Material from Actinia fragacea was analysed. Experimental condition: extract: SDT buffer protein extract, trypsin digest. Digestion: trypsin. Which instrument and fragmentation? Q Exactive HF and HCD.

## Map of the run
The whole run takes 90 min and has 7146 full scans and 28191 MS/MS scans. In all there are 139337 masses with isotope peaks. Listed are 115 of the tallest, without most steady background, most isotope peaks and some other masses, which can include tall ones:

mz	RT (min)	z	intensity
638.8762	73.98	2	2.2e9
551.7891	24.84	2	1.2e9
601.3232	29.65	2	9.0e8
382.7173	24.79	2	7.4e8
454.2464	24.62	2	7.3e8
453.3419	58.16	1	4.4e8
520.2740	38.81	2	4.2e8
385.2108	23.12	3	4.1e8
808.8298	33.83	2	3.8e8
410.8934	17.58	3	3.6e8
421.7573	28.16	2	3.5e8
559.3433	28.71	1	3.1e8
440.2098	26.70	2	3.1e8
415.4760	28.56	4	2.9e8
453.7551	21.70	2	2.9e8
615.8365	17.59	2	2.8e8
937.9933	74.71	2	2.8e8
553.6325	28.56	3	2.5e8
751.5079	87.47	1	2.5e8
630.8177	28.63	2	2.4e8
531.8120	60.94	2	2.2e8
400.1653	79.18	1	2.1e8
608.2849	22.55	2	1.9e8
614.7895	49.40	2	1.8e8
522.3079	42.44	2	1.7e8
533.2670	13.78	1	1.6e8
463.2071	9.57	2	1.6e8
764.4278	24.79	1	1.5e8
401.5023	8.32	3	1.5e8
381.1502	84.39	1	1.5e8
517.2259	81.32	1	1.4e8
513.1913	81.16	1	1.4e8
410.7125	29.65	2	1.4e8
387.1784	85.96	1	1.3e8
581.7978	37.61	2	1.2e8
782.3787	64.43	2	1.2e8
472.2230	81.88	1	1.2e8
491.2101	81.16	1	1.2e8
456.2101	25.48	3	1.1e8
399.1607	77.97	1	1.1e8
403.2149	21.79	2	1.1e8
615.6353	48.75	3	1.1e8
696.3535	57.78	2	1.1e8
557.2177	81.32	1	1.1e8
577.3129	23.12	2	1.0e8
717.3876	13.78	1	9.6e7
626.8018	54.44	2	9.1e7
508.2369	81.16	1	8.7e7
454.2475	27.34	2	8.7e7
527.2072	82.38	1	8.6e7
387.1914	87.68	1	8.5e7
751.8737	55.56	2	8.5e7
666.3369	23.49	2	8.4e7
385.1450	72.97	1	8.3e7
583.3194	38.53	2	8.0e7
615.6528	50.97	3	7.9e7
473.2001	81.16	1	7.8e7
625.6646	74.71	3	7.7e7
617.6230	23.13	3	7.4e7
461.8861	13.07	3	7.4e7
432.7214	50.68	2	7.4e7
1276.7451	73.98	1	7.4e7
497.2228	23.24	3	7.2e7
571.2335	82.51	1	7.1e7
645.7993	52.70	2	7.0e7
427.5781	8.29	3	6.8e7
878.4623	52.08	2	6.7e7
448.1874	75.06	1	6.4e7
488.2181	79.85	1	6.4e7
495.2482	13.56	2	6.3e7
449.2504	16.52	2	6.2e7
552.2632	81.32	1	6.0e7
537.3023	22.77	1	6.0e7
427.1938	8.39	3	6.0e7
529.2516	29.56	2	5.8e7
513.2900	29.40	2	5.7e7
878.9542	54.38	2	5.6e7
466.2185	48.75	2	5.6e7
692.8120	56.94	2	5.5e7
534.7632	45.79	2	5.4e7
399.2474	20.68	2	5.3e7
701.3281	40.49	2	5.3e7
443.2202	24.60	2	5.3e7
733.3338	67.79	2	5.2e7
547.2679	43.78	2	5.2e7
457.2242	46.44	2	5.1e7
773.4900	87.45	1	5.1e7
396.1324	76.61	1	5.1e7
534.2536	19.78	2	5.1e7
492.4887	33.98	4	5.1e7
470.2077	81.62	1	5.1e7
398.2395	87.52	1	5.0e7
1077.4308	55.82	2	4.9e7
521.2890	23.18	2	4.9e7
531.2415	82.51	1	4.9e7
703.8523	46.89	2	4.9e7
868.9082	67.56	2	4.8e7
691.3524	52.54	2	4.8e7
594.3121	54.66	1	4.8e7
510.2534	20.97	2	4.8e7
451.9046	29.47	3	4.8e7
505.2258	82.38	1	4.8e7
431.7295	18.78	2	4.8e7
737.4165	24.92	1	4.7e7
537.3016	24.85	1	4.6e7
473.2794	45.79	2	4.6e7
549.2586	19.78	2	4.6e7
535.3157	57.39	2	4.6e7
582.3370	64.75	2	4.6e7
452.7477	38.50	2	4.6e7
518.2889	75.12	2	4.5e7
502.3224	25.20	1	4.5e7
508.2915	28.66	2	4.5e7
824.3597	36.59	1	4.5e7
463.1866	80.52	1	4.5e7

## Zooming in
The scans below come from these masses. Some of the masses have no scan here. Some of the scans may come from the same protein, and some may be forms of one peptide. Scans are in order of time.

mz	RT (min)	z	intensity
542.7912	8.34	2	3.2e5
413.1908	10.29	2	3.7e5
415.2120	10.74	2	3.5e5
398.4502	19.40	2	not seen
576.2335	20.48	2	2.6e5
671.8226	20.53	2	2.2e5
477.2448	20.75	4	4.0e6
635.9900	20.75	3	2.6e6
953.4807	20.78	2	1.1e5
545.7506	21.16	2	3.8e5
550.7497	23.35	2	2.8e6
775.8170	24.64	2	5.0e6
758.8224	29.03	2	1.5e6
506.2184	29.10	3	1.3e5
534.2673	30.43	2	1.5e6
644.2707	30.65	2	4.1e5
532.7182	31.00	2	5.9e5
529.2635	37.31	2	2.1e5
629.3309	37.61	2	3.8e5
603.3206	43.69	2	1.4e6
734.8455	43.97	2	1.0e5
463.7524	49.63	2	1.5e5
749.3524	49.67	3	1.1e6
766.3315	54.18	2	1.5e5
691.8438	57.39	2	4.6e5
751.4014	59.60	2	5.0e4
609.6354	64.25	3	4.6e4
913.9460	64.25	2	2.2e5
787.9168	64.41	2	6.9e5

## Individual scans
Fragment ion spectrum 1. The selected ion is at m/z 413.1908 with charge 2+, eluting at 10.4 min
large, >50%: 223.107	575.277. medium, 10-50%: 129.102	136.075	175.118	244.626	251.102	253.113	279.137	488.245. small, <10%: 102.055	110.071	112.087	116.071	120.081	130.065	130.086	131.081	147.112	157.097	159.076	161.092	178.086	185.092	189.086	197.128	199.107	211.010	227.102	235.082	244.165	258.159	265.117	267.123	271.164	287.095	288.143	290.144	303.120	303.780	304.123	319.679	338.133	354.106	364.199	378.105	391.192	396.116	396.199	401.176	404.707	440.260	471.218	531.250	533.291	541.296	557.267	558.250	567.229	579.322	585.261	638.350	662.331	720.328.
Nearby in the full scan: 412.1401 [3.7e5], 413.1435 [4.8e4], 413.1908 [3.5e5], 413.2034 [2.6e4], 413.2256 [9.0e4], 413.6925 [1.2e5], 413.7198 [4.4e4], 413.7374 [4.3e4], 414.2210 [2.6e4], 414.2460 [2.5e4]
Fragment assignments: -
Peptide call: unidentified

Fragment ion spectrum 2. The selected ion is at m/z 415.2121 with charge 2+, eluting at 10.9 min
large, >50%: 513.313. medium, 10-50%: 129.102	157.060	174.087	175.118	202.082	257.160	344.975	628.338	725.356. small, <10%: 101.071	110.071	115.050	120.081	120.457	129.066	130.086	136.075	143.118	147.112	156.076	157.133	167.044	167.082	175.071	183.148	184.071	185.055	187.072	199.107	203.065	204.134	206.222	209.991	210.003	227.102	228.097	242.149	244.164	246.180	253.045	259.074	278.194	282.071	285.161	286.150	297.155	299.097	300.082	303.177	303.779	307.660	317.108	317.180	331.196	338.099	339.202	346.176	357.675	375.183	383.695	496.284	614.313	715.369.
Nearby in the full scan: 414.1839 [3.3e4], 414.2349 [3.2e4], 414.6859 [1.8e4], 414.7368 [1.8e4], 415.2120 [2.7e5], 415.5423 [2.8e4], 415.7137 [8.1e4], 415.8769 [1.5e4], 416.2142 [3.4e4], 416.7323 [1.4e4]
Fragment assignments:
ion	m/z
y1	175.12
y2	303.18
y4	513.31
y4^2	257.16
y5	628.34
y6	715.37
b2	202.08
b3	317.11
y2-NH3	286.15
y4-NH3	496.28
b2-H2O	184.07
b2-NH3	185.06
b3-H2O	299.10
b3-NH3	300.08
a2	174.09
internal-SD-CO	175.07
internal-SD	203.07
internal-IQ	242.15
internal-PIQ	339.20
immonium Q	101.07
Peptide call: NSDPIQR (very high)
Source protein: ATP synthase-coupling factor 6, mitochondrial-like (LOC116295973, A0A6P8HWS3, Actinia tenebrosa)

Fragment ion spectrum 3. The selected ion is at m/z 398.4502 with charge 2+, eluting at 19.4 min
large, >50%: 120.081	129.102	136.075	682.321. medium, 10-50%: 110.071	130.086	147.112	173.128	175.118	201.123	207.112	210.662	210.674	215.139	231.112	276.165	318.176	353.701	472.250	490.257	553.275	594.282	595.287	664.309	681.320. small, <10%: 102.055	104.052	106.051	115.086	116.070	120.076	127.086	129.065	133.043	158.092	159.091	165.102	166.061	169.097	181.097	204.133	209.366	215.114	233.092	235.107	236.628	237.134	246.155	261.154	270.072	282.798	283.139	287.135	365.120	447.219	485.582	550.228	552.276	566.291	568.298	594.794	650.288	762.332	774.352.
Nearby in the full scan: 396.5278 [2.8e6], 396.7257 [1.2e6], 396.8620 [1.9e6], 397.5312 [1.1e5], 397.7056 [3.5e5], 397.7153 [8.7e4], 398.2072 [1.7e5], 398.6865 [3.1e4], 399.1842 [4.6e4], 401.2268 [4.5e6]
Fragment assignments: -
Peptide call: no reliable match

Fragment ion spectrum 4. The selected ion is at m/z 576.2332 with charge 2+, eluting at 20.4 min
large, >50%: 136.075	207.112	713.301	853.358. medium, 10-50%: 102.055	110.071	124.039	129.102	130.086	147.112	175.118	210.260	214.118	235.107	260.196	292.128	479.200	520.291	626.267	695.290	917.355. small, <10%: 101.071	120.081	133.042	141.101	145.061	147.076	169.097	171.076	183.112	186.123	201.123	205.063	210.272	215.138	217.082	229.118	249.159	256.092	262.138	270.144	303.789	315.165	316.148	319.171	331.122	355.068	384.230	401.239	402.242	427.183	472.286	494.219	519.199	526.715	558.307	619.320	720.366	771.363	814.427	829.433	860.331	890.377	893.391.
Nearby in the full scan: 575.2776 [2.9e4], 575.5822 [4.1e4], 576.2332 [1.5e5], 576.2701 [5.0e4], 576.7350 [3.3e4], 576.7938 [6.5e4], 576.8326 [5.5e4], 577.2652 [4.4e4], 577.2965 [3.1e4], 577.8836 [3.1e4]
Fragment assignments:
ion	m/z
y1	175.12
y3	319.17
y4	479.20
y5	626.27
y6	713.30
y7	860.33
y8	917.36
b2	235.11
b3	292.13
y6-H2O	695.29
y8-CH4SO	853.36
a2	207.11
internal-SG	145.06
internal-GM[+15.9949]	205.06
immonium F	120.08
immonium C(cam)	133.04
immonium Y	136.08
Peptide call: AYGM[+15.9949]SFC[+57.0215]SGR (very high)
Source protein: Trefoil factor 2-like (LOC116305200, A0A6P8IY78, Actinia tenebrosa)

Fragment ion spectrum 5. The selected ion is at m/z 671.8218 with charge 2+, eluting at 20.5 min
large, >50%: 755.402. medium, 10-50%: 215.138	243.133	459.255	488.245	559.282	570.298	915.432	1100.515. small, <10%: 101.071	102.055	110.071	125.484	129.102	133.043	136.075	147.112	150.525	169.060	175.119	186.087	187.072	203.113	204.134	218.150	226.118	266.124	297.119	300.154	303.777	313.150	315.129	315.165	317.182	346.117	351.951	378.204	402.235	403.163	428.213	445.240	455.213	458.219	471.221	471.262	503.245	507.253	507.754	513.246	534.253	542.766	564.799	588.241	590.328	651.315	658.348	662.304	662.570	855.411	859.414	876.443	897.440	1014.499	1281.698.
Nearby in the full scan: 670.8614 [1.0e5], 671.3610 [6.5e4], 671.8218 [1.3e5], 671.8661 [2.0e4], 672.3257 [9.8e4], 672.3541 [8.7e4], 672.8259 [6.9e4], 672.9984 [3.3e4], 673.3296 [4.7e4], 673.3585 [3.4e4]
Fragment assignments:
ion	m/z
y1	175.12
y4	488.25
y5	559.28
y6	658.35
y7	755.40
y7^2	378.20
y8	915.43
y8^2	458.22
y10	1100.52
b2	243.13
b3	300.15
b4	428.21
b5	588.24
y4-NH3	471.22
y9-H2O^2	513.25
a2	215.14
internal-EG-H2O	169.06
internal-GQ	186.09
internal-EG	187.07
internal-EGQ-H2O	297.12
internal-EGQ	315.13
internal-GQC[+57.0215]	346.12
immonium Q	101.07
immonium E	102.06
immonium C(cam)	133.04
Peptide call: LEGQC[+57.0215]PVAPSER (very high)
Source protein: Trefoil factor 2-like (LOC116305200, A0A6P8IY78, Actinia tenebrosa)

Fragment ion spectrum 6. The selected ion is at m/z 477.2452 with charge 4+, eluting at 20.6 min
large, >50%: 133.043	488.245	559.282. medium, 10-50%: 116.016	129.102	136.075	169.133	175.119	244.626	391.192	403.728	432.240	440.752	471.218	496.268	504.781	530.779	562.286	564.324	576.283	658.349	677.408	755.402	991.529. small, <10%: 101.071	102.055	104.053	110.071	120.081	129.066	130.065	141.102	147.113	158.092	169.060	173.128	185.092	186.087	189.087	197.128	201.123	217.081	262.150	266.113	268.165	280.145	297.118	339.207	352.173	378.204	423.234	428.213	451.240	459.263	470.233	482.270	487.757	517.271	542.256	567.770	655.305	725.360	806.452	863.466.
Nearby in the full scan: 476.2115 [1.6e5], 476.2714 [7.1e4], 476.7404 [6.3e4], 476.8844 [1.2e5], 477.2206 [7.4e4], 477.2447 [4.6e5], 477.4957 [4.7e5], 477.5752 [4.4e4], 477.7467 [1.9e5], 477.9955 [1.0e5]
Against scan 5, this peptide measures about 563.32 Da heavier. Recurring here: that scan's y1, y4, y5, y6, y7 and y7^2. Moved by the same mass: scan 5's b2 to 806.45 (b7 here), b3 to 863.47 (b8 here), b4 to 991.53 (b9 here).
Fragment assignments:
ion	m/z
y1	175.12
y3	391.19
y4	488.25
y4^2	244.63
y5	559.28
y5^2	280.15
y6	658.35
y7	755.40
y7^2	378.20
b4	451.24
b5	564.32
b6	677.41
b6^2	339.21
b7	806.45
b7^2	403.73
b8	863.47
b8^2	432.24
b9	991.53
b9^2	496.27
b10^2	576.28
y1-NH3	158.09
y4-H2O	470.23
y4-NH3	471.22
y5-NH3	542.26
b8-H2O^2	423.23
b9-NH3^2	487.76
b10-NH3^2	567.77
internal-PV-CO	169.13
internal-PS	185.09
internal-GQ	186.09
internal-SE-CO	189.09
internal-PV	197.13
internal-SE	217.08
internal-PVA	268.17
internal-LEGQ	428.21
immonium Q	101.07
immonium E	102.06
immonium H	110.07
immonium C(cam)	133.04
Peptide call: KGQHLLEGQC[+57.0215]PVAPSER (very high)
Source protein: Trefoil factor 2-like (LOC116305200, A0A6P8IY78, Actinia tenebrosa)

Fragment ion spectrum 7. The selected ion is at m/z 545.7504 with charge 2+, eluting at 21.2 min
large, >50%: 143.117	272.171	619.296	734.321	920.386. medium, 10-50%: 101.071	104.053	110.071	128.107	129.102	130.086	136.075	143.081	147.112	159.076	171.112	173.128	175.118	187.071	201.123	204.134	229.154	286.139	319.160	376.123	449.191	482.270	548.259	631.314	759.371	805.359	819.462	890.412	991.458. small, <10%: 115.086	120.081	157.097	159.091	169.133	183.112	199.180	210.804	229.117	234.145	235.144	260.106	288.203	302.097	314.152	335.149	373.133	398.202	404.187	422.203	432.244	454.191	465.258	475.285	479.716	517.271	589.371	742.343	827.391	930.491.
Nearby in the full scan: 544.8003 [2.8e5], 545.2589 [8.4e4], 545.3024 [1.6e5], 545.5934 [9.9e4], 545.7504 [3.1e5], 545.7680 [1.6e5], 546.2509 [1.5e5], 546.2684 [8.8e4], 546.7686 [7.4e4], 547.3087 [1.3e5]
Fragment assignments:
ion	m/z
y1	175.12
y2	335.15
y3	449.19
y4	548.26
y5	619.30
y6	734.32
y7	805.36
y8	920.39
b2	171.11
b3	286.14
b5-H2O	454.19
a2	143.12
internal-DAD	302.10
internal-DADA	373.13
Peptide call: GIDADAVNC[+57.0215]R (very high)
Source protein: Uncharacterized protein LOC116307697 (LOC116307697, A0A6P8J2R6, Actinia tenebrosa)

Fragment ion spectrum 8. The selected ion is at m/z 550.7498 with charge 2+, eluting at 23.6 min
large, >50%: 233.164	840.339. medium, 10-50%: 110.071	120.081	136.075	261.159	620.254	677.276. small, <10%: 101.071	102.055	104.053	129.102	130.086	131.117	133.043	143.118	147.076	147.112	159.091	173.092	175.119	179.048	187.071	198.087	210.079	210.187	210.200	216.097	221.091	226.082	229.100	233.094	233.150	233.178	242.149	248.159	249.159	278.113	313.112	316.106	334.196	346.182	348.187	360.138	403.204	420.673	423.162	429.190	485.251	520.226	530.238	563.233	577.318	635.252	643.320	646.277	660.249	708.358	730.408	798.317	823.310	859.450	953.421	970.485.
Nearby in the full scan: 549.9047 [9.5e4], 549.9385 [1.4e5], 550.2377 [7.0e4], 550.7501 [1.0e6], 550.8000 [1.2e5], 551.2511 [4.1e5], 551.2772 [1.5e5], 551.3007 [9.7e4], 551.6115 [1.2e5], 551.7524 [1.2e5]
Fragment assignments:
ion	m/z
y1	175.12
y3	346.18
y4	403.20
y5	563.23
y6	620.25
y7	677.28
y8	840.34
y8^2	420.67
y9	953.42
b2	261.16
y7-NH3	660.25
y8-NH3	823.31
a2	233.16
internal-YG	221.09
internal-YGG	278.11
immonium F	120.08
immonium C(cam)	133.04
immonium Y	136.08
Peptide call: FIYGGC[+57.0215]GGNR (very high)
Source protein: Actinia tenebrosa protease inhibitors (A0A6P8HC43, Actinia tenebrosa)

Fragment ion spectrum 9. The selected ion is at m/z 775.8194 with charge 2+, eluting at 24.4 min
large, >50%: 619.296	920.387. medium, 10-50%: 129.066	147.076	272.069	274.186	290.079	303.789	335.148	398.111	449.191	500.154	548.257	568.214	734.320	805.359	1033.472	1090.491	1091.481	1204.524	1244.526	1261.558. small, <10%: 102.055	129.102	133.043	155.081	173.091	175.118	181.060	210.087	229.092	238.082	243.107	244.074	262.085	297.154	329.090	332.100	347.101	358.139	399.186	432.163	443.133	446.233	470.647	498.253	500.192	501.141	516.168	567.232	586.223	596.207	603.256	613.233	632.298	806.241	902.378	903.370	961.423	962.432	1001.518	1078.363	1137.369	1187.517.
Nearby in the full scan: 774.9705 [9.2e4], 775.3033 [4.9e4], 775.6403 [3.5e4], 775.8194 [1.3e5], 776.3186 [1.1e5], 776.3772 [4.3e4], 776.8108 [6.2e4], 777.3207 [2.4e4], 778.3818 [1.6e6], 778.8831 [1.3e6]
Against scan 7, the neutral mass is about 460.14 Da heavier. Shared peaks include that scan's y1, y2, y3, y4, y5, y6, y7 and y8.
Fragment assignments:
ion	m/z
y1	175.12
y2	335.15
y3	449.19
y4	548.26
y5	619.30
y6	734.32
y7	805.36
y8	920.39
y9	1033.47
y10	1090.49
y11	1204.52
y12	1261.56
b2	290.08
b3	347.10
y3-NH3	432.16
y8-H2O	902.38
y11-NH3	1187.52
y12-NH3	1244.53
b2-H2O	272.07
b3-H2O	329.09
b4-H2O	443.13
b5-H2O	500.15
b5-NH3	501.14
b6-H2O	613.23
a1	102.06
a2	262.09
internal-GNG	229.09
internal-C[+57.0215]GN	332.10
immonium C(cam)	133.04
Peptide call: EC[+57.0215]GNGIDADAVNC[+57.0215]R (very high)
Source protein: Uncharacterized protein LOC116307697 (LOC116307697, A0A6P8J2R6, Actinia tenebrosa)

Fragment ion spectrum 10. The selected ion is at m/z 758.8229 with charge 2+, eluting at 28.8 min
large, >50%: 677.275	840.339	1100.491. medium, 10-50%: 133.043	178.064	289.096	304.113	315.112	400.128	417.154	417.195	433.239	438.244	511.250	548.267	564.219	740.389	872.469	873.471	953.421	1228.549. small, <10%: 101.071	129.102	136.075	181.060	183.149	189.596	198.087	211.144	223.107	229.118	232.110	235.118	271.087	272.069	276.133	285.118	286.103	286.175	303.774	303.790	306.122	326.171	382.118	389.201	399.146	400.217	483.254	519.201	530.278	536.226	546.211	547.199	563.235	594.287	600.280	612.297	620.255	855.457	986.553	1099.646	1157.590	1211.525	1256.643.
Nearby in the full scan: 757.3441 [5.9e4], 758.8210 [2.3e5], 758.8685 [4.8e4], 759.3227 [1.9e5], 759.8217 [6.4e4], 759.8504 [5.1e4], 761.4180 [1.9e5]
Compared with scan 8, the neutral mass is about 416.15 Da heavier. The peaks in common include scan 8's y5, y6, y7, y8 and y9.
Fragment assignments:
ion	m/z
y5	563.24
y6	620.26
y7	677.28
y8	840.34
y9	953.42
y10	1100.49
y11	1228.55
b2	289.10
b3	417.15
b4	564.22
y11-NH3	1211.53
b2-H2O	271.09
b2-NH3	272.07
b3-H2O	399.15
b3-NH3	400.13
b4-H2O	546.21
b4-NH3	547.20
a1	133.04
a4	536.23
internal-QF	276.13
immonium Q	101.07
immonium Y	136.08
Peptide call: C[+57.0215]QQFIYGGC[+57.0215]GGNR (very high)
Source protein: Actinia tenebrosa protease inhibitors (A0A6P8HC43, Actinia tenebrosa)

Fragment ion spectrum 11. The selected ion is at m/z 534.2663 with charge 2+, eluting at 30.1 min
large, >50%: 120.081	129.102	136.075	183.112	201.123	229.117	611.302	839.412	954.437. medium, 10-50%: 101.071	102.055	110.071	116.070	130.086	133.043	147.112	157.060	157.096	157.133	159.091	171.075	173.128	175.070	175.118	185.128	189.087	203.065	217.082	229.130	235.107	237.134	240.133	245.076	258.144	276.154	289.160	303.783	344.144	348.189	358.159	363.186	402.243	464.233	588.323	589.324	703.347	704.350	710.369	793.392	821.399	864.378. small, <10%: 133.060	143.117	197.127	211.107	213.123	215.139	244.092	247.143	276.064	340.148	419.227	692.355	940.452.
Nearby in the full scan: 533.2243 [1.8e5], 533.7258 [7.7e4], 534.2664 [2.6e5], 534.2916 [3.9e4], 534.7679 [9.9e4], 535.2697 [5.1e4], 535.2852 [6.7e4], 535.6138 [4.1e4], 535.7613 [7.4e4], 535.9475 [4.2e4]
Fragment assignments:
ion	m/z
y1	147.11
y2	276.15
y3	363.19
y4	464.23
y5	611.30
y6	710.37
y7	839.41
y8	954.44
b2	229.12
b3	358.16
y1-H2O	129.10
y1-NH3	130.09
y2-H2O	258.14
y6-H2O	692.36
y7-H2O	821.40
b2-H2O	211.11
b3-H2O	340.15
a2	201.12
internal-TS-H2O	171.08
internal-TS	189.09
internal-SE	217.08
internal-DE	245.08
internal-VF	247.14
internal-DEV	344.14
internal-VFT	348.19
immonium E	102.06
immonium F	120.08
Peptide call: LDEVFTSEK (very high)
Source protein: Proteasome subunit alpha type (LOC116295882, A0A6P8HWG9, Actinia tenebrosa)

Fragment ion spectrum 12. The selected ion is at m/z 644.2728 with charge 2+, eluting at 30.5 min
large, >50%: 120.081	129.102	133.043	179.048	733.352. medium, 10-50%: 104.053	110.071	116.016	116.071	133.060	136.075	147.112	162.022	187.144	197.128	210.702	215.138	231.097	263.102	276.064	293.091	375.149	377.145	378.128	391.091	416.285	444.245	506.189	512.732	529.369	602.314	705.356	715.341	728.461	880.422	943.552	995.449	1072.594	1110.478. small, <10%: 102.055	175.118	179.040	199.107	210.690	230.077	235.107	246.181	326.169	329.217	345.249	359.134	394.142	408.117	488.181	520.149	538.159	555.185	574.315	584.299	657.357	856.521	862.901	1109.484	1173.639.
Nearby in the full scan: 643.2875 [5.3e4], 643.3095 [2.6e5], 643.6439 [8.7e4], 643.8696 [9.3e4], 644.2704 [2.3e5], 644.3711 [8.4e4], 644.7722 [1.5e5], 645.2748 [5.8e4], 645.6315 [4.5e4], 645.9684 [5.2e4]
Fragment assignments:
ion	m/z
y1	179.05
y2	293.09
y3	408.12
y4	555.19
b3	329.22
b4	444.25
b6	602.31
b7	733.35
b8	880.42
b9	995.45
b10	1109.48
y2-NH3	276.06
y3-NH3	391.09
y4-NH3	538.16
b6-H2O	584.30
b7-H2O	715.34
a6	574.32
a7	705.36
internal-DN	230.08
internal-FD-CO	235.11
internal-FD	263.10
internal-TDSA	375.15
internal-FDN	377.15
internal-MFD	394.14
immonium M	104.05
immonium F	120.08
immonium C(cam)	133.04
Peptide call: KVTDSAMFDNC[+57.0215] (very high)
Source protein: Uncharacterized protein LOC116307697 (LOC116307697, A0A6P8J2R6, Actinia tenebrosa)

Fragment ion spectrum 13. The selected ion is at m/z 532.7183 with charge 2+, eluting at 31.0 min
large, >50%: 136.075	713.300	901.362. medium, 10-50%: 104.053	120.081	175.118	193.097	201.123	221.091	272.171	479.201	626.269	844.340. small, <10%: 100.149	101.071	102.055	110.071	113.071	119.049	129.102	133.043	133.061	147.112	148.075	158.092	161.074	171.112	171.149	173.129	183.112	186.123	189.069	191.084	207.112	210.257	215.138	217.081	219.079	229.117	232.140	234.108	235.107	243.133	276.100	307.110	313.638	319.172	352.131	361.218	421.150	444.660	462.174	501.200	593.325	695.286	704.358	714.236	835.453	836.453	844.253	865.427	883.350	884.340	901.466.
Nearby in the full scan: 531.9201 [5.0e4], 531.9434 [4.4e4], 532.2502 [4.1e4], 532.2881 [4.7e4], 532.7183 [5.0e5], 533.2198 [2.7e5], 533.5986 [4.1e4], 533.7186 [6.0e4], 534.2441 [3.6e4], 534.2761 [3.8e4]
Compared with scan 4, this peptide measures about 87.03 Da lighter. The peaks in common include that scan's y1, y3, y4, y5 and y6.
Fragment assignments:
ion	m/z
y1	175.12
y2	232.14
y3	319.17
y4	479.20
y5	626.27
y5^2	313.64
y6	713.30
y7	844.34
y8	901.36
b2	221.09
b3	352.13
y1-NH3	158.09
y4-NH3	462.17
y6-H2O	695.29
y8-H2O	883.35
y8-NH3	884.34
b4-H2O	421.15
a2	193.10
internal-GM-CO	161.07
internal-GM	189.07
internal-MS-CO	191.08
internal-SF-CO	207.11
internal-MS	219.08
internal-SF	235.11
internal-GMS	276.10
immonium M	104.05
immonium F	120.08
immonium C(cam)	133.04
immonium Y	136.08
Peptide call: YGMSFC[+57.0215]SGR (very high)
Source protein: Trefoil factor 2-like (LOC116305200, A0A6P8IY78, Actinia tenebrosa)

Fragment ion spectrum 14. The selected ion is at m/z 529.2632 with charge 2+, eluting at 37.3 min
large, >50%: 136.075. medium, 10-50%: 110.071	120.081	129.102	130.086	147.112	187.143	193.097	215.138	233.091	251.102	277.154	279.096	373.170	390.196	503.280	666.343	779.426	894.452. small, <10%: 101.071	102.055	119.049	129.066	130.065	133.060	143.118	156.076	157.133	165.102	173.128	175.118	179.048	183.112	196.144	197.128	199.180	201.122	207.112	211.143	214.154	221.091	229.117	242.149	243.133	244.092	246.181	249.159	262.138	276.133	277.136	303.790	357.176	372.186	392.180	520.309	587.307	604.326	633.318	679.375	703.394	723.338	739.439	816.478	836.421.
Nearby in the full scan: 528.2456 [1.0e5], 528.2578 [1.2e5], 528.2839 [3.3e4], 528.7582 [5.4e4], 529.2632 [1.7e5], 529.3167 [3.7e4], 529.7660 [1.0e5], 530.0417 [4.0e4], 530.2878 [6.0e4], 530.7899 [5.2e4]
Fragment assignments:
ion	m/z
y1	147.11
y3	390.20
y4	503.28
y5	666.34
y7	894.45
b2	277.15
b3	392.18
y1-H2O	129.10
y1-NH3	130.09
y3-H2O	372.19
y3-NH3	373.17
a2	249.16
internal-LEN	357.18
immonium E	102.06
immonium Y	136.08
Peptide call: YIDYLENK (high)
Source protein: Rab-like protein 6 (LOC116294956, A0A6P8I0V9, Actinia tenebrosa)

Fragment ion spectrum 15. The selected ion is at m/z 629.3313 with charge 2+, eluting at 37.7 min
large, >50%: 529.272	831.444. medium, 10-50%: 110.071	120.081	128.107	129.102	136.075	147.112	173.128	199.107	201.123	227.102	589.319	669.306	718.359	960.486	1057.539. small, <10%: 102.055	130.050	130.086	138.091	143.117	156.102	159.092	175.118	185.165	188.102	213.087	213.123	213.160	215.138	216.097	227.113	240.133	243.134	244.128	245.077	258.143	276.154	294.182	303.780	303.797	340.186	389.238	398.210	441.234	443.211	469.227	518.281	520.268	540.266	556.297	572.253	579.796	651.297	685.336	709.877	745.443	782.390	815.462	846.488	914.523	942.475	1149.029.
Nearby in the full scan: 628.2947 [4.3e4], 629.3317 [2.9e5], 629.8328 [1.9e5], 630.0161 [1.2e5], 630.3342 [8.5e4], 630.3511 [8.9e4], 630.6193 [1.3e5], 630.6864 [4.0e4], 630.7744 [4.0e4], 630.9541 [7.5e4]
Fragment assignments:
ion	m/z
y1	147.11
y2	276.15
y3	389.24
y4	518.28
y5	589.32
y6	718.36
y7	831.44
y8	960.49
y9	1057.54
y9^2	529.27
y10^2	579.80
b2	201.12
y1-H2O	129.10
y1-NH3	130.09
y2-H2O	258.14
y8-H2O	942.48
y9-H2O^2	520.27
a2	173.13
internal-TP	199.11
internal-EI-CO	215.14
internal-PE	227.10
internal-EI	243.13
internal-PEI	340.19
internal-TPEI	441.23
internal-EIEA	443.21
internal-PEIE	469.23
internal-PEIEA	540.27
internal-PEIEAE	669.31
immonium E	102.06
Peptide call: VTPEIEAEIEK (very high)
Source protein: ATP synthase-coupling factor 6, mitochondrial-like (LOC116295973, A0A6P8HWS3, Actinia tenebrosa)

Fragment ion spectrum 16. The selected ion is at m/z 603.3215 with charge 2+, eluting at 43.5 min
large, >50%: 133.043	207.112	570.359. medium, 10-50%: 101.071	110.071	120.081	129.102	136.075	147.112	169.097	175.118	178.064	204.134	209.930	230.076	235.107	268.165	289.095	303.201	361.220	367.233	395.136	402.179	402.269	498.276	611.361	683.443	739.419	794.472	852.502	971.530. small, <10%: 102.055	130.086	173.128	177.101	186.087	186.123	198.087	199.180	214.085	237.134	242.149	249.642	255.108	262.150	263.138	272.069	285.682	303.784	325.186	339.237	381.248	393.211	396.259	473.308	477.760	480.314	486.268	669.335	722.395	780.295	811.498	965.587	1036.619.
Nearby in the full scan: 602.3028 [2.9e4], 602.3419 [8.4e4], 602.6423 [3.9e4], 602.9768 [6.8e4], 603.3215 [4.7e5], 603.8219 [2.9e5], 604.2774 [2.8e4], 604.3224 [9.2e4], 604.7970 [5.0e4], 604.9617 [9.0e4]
Fragment assignments:
ion	m/z
y1	147.11
y2	204.13
y3	303.20
y4	402.27
y5	473.31
y6	570.36
y6^2	285.68
y7	683.44
y8	811.50
y9	971.53
y9^2	486.27
b2	235.11
b3	395.14
y1-H2O	129.10
y1-NH3	130.09
y2-H2O	186.12
y8-NH3	794.47
y9-NH3^2	477.76
a2	207.11
internal-PA	169.10
internal-QL	242.15
internal-PAV	268.17
internal-C[+57.0215]Q	289.10
internal-PAVV	367.23
internal-LPAV	381.25
internal-C[+57.0215]QL	402.18
immonium Q	101.07
immonium F	120.08
immonium C(cam)	133.04
Peptide call: SFC[+57.0215]QLPAVVGK (very high)
Source protein: Actinia tenebrosa protease inhibitors (A0A6P8HC43, Actinia tenebrosa)

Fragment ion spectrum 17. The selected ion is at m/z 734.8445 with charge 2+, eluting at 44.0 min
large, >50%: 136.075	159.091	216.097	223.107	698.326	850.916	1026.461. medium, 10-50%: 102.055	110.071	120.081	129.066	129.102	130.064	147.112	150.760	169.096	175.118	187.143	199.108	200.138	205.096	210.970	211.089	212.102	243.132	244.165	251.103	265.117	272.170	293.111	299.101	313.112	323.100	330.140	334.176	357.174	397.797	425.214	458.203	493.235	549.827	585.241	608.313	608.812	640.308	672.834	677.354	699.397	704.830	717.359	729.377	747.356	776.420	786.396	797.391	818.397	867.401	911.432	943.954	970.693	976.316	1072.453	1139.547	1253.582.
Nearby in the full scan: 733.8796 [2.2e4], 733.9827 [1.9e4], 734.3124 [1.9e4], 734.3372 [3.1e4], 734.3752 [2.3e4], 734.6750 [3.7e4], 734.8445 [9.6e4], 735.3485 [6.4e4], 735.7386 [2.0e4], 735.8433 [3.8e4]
Fragment assignments:
ion	m/z
y1	175.12
y3	425.21
y4	585.24
y5	698.33
y6	797.39
y7	911.43
y8	1026.46
y9	1139.55
y10	1253.58
b2	216.10
b3	330.14
b3-NH3	313.11
immonium Y	136.08
Peptide call: TNNLDNVIC[+57.0215]SYR (very high)
Source protein: Anthrax toxin receptor 1-like (LOC116308319, A0A6P8JDL8, Actinia tenebrosa)

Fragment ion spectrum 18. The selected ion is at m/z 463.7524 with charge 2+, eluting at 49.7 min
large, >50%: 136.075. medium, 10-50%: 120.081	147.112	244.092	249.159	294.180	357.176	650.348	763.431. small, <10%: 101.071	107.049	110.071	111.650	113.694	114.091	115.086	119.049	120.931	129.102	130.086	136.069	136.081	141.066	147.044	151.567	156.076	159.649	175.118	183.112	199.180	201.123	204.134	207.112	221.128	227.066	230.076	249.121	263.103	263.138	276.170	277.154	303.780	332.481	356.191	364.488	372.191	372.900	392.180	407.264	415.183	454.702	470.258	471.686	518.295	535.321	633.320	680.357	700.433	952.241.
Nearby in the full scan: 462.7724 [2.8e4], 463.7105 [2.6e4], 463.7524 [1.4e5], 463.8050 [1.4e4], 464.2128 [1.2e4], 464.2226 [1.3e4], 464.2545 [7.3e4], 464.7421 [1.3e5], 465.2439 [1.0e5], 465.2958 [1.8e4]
Fragment assignments: -
Peptide call: no reliable match

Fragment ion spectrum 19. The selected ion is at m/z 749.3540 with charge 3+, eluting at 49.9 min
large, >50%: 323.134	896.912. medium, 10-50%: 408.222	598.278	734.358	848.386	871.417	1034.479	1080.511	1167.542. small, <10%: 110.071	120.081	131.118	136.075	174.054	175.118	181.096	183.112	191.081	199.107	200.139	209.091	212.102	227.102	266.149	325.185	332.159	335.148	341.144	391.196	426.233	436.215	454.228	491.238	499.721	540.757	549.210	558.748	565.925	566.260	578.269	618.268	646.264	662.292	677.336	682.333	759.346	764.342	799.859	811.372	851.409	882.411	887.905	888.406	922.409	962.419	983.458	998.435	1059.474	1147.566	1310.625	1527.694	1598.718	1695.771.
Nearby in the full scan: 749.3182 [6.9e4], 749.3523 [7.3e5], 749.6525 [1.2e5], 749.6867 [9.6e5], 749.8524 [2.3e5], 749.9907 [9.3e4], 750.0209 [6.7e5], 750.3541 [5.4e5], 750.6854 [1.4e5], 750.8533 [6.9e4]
Fragment assignments:
ion	m/z
y1	175.12
y2	335.15
y4	491.24
y5	578.27
y6	677.34
y7	734.36
y8	871.42
y8^2	436.22
y9	1034.48
y10	1147.57
y11	1310.63
y13^2	764.34
y14	1598.72
y14^2	799.86
y15	1695.77
y15^2	848.39
y16^2	896.91
b2	227.10
b3	341.14
b4	454.23
y16-H2O^2	887.91
y16-NH3^2	888.41
b2-H2O	209.09
b3-H2O	323.13
a2	199.11
a4	426.23
internal-PN	212.10
internal-PPA	266.15
internal-PNL	325.19
internal-PAGC[+57.0215]Y	549.21
internal-PPAGC[+57.0215]Y	646.26
internal-PAGC[+57.0215]YI	662.29
immonium H	110.07
immonium Y	136.08
Peptide call: EPNLPPAGC[+57.0215]YIYHGVSGVC[+57.0215]R (very high)
Source protein: Trefoil factor 2-like (LOC116305200, A0A6P8IY78, Actinia tenebrosa)

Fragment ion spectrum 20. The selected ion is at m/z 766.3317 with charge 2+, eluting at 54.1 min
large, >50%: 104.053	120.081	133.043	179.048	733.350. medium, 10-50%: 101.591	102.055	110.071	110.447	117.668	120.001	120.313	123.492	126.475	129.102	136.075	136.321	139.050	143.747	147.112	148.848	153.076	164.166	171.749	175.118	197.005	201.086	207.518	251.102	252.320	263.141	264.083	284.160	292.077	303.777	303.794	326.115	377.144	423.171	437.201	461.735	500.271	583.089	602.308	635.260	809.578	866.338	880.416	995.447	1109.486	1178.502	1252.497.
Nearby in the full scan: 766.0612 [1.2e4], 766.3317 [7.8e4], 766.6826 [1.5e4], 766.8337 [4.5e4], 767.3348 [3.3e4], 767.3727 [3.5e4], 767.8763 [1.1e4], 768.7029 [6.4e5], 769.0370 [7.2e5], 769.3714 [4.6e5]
Relative to scan 12, the neutral mass is about 244.12 Da heavier. The peaks in common include scan 12's b6, b7, b8, b9 and b10. Moved by the same mass: scan 12's y1 to 423.17 (y3 here).
Fragment assignments:
ion	m/z
y2	263.14
y3	423.17
b6	602.31
b7	733.35
b8	880.42
b9	995.45
b10	1109.49
b11^2	635.26
b11-NH3	1252.50
internal-FDN	377.14
immonium M	104.05
immonium F	120.08
immonium C(cam)	133.04
Peptide call: KVTDSAMFDNC[+57.0215]ML (very high)
Source protein: Uncharacterized protein LOC116307697 (LOC116307697, A0A6P8J2R6, Actinia tenebrosa)

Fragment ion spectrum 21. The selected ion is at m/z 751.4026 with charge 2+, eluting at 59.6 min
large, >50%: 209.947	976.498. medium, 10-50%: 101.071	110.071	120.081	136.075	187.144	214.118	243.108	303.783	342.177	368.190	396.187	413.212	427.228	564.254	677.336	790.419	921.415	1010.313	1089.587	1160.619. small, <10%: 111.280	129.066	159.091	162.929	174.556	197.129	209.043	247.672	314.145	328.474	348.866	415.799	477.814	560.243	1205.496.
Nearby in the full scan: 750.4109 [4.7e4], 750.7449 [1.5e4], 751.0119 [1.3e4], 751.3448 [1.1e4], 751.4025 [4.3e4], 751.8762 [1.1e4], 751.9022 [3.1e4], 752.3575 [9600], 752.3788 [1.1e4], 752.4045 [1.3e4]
Fragment assignments:
ion	m/z
y5	564.25
y6	677.34
y7	790.42
y8	976.50
y9	1089.59
y10	1160.62
b2	214.12
b3	342.18
b4	413.21
b4-NH3	396.19
internal-GA	129.07
internal-NQ	243.11
internal-NQA	314.15
internal-NQAI	427.23
immonium Q	101.07
immonium W	159.09
Peptide call: VNQAIWLLC[+57.0215]TGAR (very high)
Source protein: 40S ribosomal protein S5 (LOC116308666, A0A6P8J4M8, Actinia tenebrosa)

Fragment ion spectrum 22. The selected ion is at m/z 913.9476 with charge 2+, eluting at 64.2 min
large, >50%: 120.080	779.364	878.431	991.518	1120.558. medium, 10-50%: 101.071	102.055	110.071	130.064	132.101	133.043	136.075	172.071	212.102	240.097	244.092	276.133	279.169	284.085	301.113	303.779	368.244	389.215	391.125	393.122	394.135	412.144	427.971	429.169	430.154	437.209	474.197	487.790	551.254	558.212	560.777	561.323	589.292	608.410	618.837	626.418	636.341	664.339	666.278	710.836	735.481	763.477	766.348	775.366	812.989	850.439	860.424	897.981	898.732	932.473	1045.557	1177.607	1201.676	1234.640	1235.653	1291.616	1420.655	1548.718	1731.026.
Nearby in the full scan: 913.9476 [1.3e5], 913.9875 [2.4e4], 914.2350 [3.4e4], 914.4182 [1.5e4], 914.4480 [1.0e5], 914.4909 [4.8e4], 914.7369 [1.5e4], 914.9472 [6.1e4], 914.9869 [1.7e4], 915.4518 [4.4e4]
Fragment assignments:
ion	m/z
y1	132.10
y2	279.17
b4	437.21
b5	551.25
b6	664.34
b7	779.36
b8	878.43
b9	991.52
b10	1120.56
b10^2	560.78
b11^2	589.29
b12	1291.62
b13	1420.66
b13^2	710.84
b14	1548.72
y3-H2O	389.22
b8-H2O	860.42
b14-NH3^2	766.35
a6	636.34
a8	850.44
internal-GN	172.07
internal-NE	244.09
internal-QF	276.13
internal-EGN	301.11
internal-GNEQ	429.17
internal-EGNE	430.15
immonium Q	101.07
immonium E	102.06
immonium H	110.07
immonium F	120.08
Peptide call: LGEHNIDVLEGNEQFI (very high)
Source protein: Trypsin (P00761, Sus scrofa), a common contaminant

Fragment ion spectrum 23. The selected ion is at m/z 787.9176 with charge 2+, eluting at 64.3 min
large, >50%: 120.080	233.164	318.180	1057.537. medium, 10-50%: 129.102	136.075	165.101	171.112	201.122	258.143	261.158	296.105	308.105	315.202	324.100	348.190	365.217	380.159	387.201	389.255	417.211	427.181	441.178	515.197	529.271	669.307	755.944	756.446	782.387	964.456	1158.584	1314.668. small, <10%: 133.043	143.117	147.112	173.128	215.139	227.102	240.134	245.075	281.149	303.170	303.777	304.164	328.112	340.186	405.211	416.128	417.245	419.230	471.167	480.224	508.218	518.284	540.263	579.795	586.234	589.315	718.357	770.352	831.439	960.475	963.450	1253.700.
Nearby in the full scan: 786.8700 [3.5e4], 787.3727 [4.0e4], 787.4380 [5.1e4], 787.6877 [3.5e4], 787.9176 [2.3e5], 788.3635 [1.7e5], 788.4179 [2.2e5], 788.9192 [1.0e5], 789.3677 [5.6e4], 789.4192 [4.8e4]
Against scan 15, the neutral mass is about 317.17 Da heavier. Recurring here: that scan's y1, y4, y5, y6, y7, y8, y9^2 and y10^2.
Fragment assignments:
ion	m/z
y1	147.11
y4	518.28
y5	589.32
y6	718.36
y7	831.44
y8	960.48
y9^2	529.27
y10	1158.58
y10^2	579.80
y12	1314.67
b2	261.16
b3	318.18
b4	417.25
y1-H2O	129.10
y2-H2O	258.14
a2	233.16
a4	389.26
internal-VT-CO	173.13
internal-VT	201.12
internal-PE	227.10
internal-FGV	304.16
internal-PEI	340.19
internal-FGVT	405.21
internal-PEIEA	540.26
internal-PEIEAE	669.31
immonium F	120.08
Peptide call: LFGVTPEIEAEIEK (very high)
Source protein: ATP synthase-coupling factor 6, mitochondrial-like (LOC116295973, A0A6P8HWS3, Actinia tenebrosa)

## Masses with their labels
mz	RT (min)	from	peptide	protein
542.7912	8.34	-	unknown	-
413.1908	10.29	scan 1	unknown	-
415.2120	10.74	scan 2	NSDPIQR	ATP synthase-coupling factor 6, mitochondrial-like (A0A6P8HWS3)
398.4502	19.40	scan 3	unknown	-
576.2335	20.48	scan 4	AYGM[+15.9949]SFC[+57.0215]SGR	Trefoil factor 2-like (A0A6P8IY78)
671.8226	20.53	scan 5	LEGQC[+57.0215]PVAPSER	Trefoil factor 2-like (A0A6P8IY78)
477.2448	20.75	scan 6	KGQHLLEGQC[+57.0215]PVAPSER	Trefoil factor 2-like (A0A6P8IY78)
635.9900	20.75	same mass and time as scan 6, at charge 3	KGQHLLEGQC[+57.0215]PVAPSER	Trefoil factor 2-like (A0A6P8IY78)
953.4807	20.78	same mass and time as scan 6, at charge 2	KGQHLLEGQC[+57.0215]PVAPSER	Trefoil factor 2-like (A0A6P8IY78)
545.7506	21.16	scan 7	GIDADAVNC[+57.0215]R	Uncharacterized protein LOC116307697 (A0A6P8J2R6)
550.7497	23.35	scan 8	FIYGGC[+57.0215]GGNR	Actinia tenebrosa protease inhibitors (A0A6P8HC43)
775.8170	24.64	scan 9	EC[+57.0215]GNGIDADAVNC[+57.0215]R	Uncharacterized protein LOC116307697 (A0A6P8J2R6)
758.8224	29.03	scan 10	C[+57.0215]QQFIYGGC[+57.0215]GGNR	Actinia tenebrosa protease inhibitors (A0A6P8HC43)
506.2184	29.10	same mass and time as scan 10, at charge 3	C[+57.0215]QQFIYGGC[+57.0215]GGNR	Actinia tenebrosa protease inhibitors (A0A6P8HC43)
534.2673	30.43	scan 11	LDEVFTSEK	Proteasome subunit alpha type (A0A6P8HWG9)
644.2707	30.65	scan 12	KVTDSAMFDNC[+57.0215]	Uncharacterized protein LOC116307697 (A0A6P8J2R6)
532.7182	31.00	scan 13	YGMSFC[+57.0215]SGR	Trefoil factor 2-like (A0A6P8IY78)
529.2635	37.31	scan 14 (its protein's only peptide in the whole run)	YIDYLENK	Rab-like protein 6 (A0A6P8I0V9) (rests on one peptide)
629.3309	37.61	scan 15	VTPEIEAEIEK	ATP synthase-coupling factor 6, mitochondrial-like (A0A6P8HWS3)
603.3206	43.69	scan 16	SFC[+57.0215]QLPAVVGK	Actinia tenebrosa protease inhibitors (A0A6P8HC43)
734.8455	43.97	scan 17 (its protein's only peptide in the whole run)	TNNLDNVIC[+57.0215]SYR	Anthrax toxin receptor 1-like (A0A6P8JDL8) (rests on one peptide)
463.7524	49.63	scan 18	unknown	-
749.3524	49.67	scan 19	EPNLPPAGC[+57.0215]YIYHGVSGVC[+57.0215]R	Trefoil factor 2-like (A0A6P8IY78)
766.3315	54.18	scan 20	KVTDSAMFDNC[+57.0215]ML	Uncharacterized protein LOC116307697 (A0A6P8J2R6)
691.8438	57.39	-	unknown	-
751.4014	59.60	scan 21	VNQAIWLLC[+57.0215]TGAR	40S ribosomal protein S5 (A0A6P8J4M8)
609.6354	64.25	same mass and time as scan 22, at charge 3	LGEHNIDVLEGNEQFI	Trypsin (P00761) of Sus scrofa, a contaminant
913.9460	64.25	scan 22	LGEHNIDVLEGNEQFI	Trypsin (P00761) of Sus scrofa, a contaminant
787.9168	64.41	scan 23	LFGVTPEIEAEIEK	ATP synthase-coupling factor 6, mitochondrial-like (A0A6P8HWS3)

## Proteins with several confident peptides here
- Scans 2, 15 and 23: 3 peptides of ATP synthase-coupling factor 6, mitochondrial-like (LOC116295973, A0A6P8HWS3, Actinia tenebrosa). These scans cover residues 39-45 and 64-77 of its 102 residues.
- Scans 4, 5, 6, 13 and 19: 5 peptides of Trefoil factor 2-like (LOC116305200, A0A6P8IY78, Actinia tenebrosa). These scans cover residues 74-90, 123-142 and 152-161 of its 171 residues.
- Scans 7, 9, 12 and 20: 4 peptides of Uncharacterized protein LOC116307697 (LOC116307697, A0A6P8J2R6, Actinia tenebrosa). These scans cover residues 29-41 and 53-66 of its 124 residues.
- Scans 8, 10 and 16: 3 peptides of Actinia tenebrosa protease inhibitors (A0A6P8HC43, Actinia tenebrosa). These scans cover residues 119-128, 229-239 and 256-268 of its 285 residues.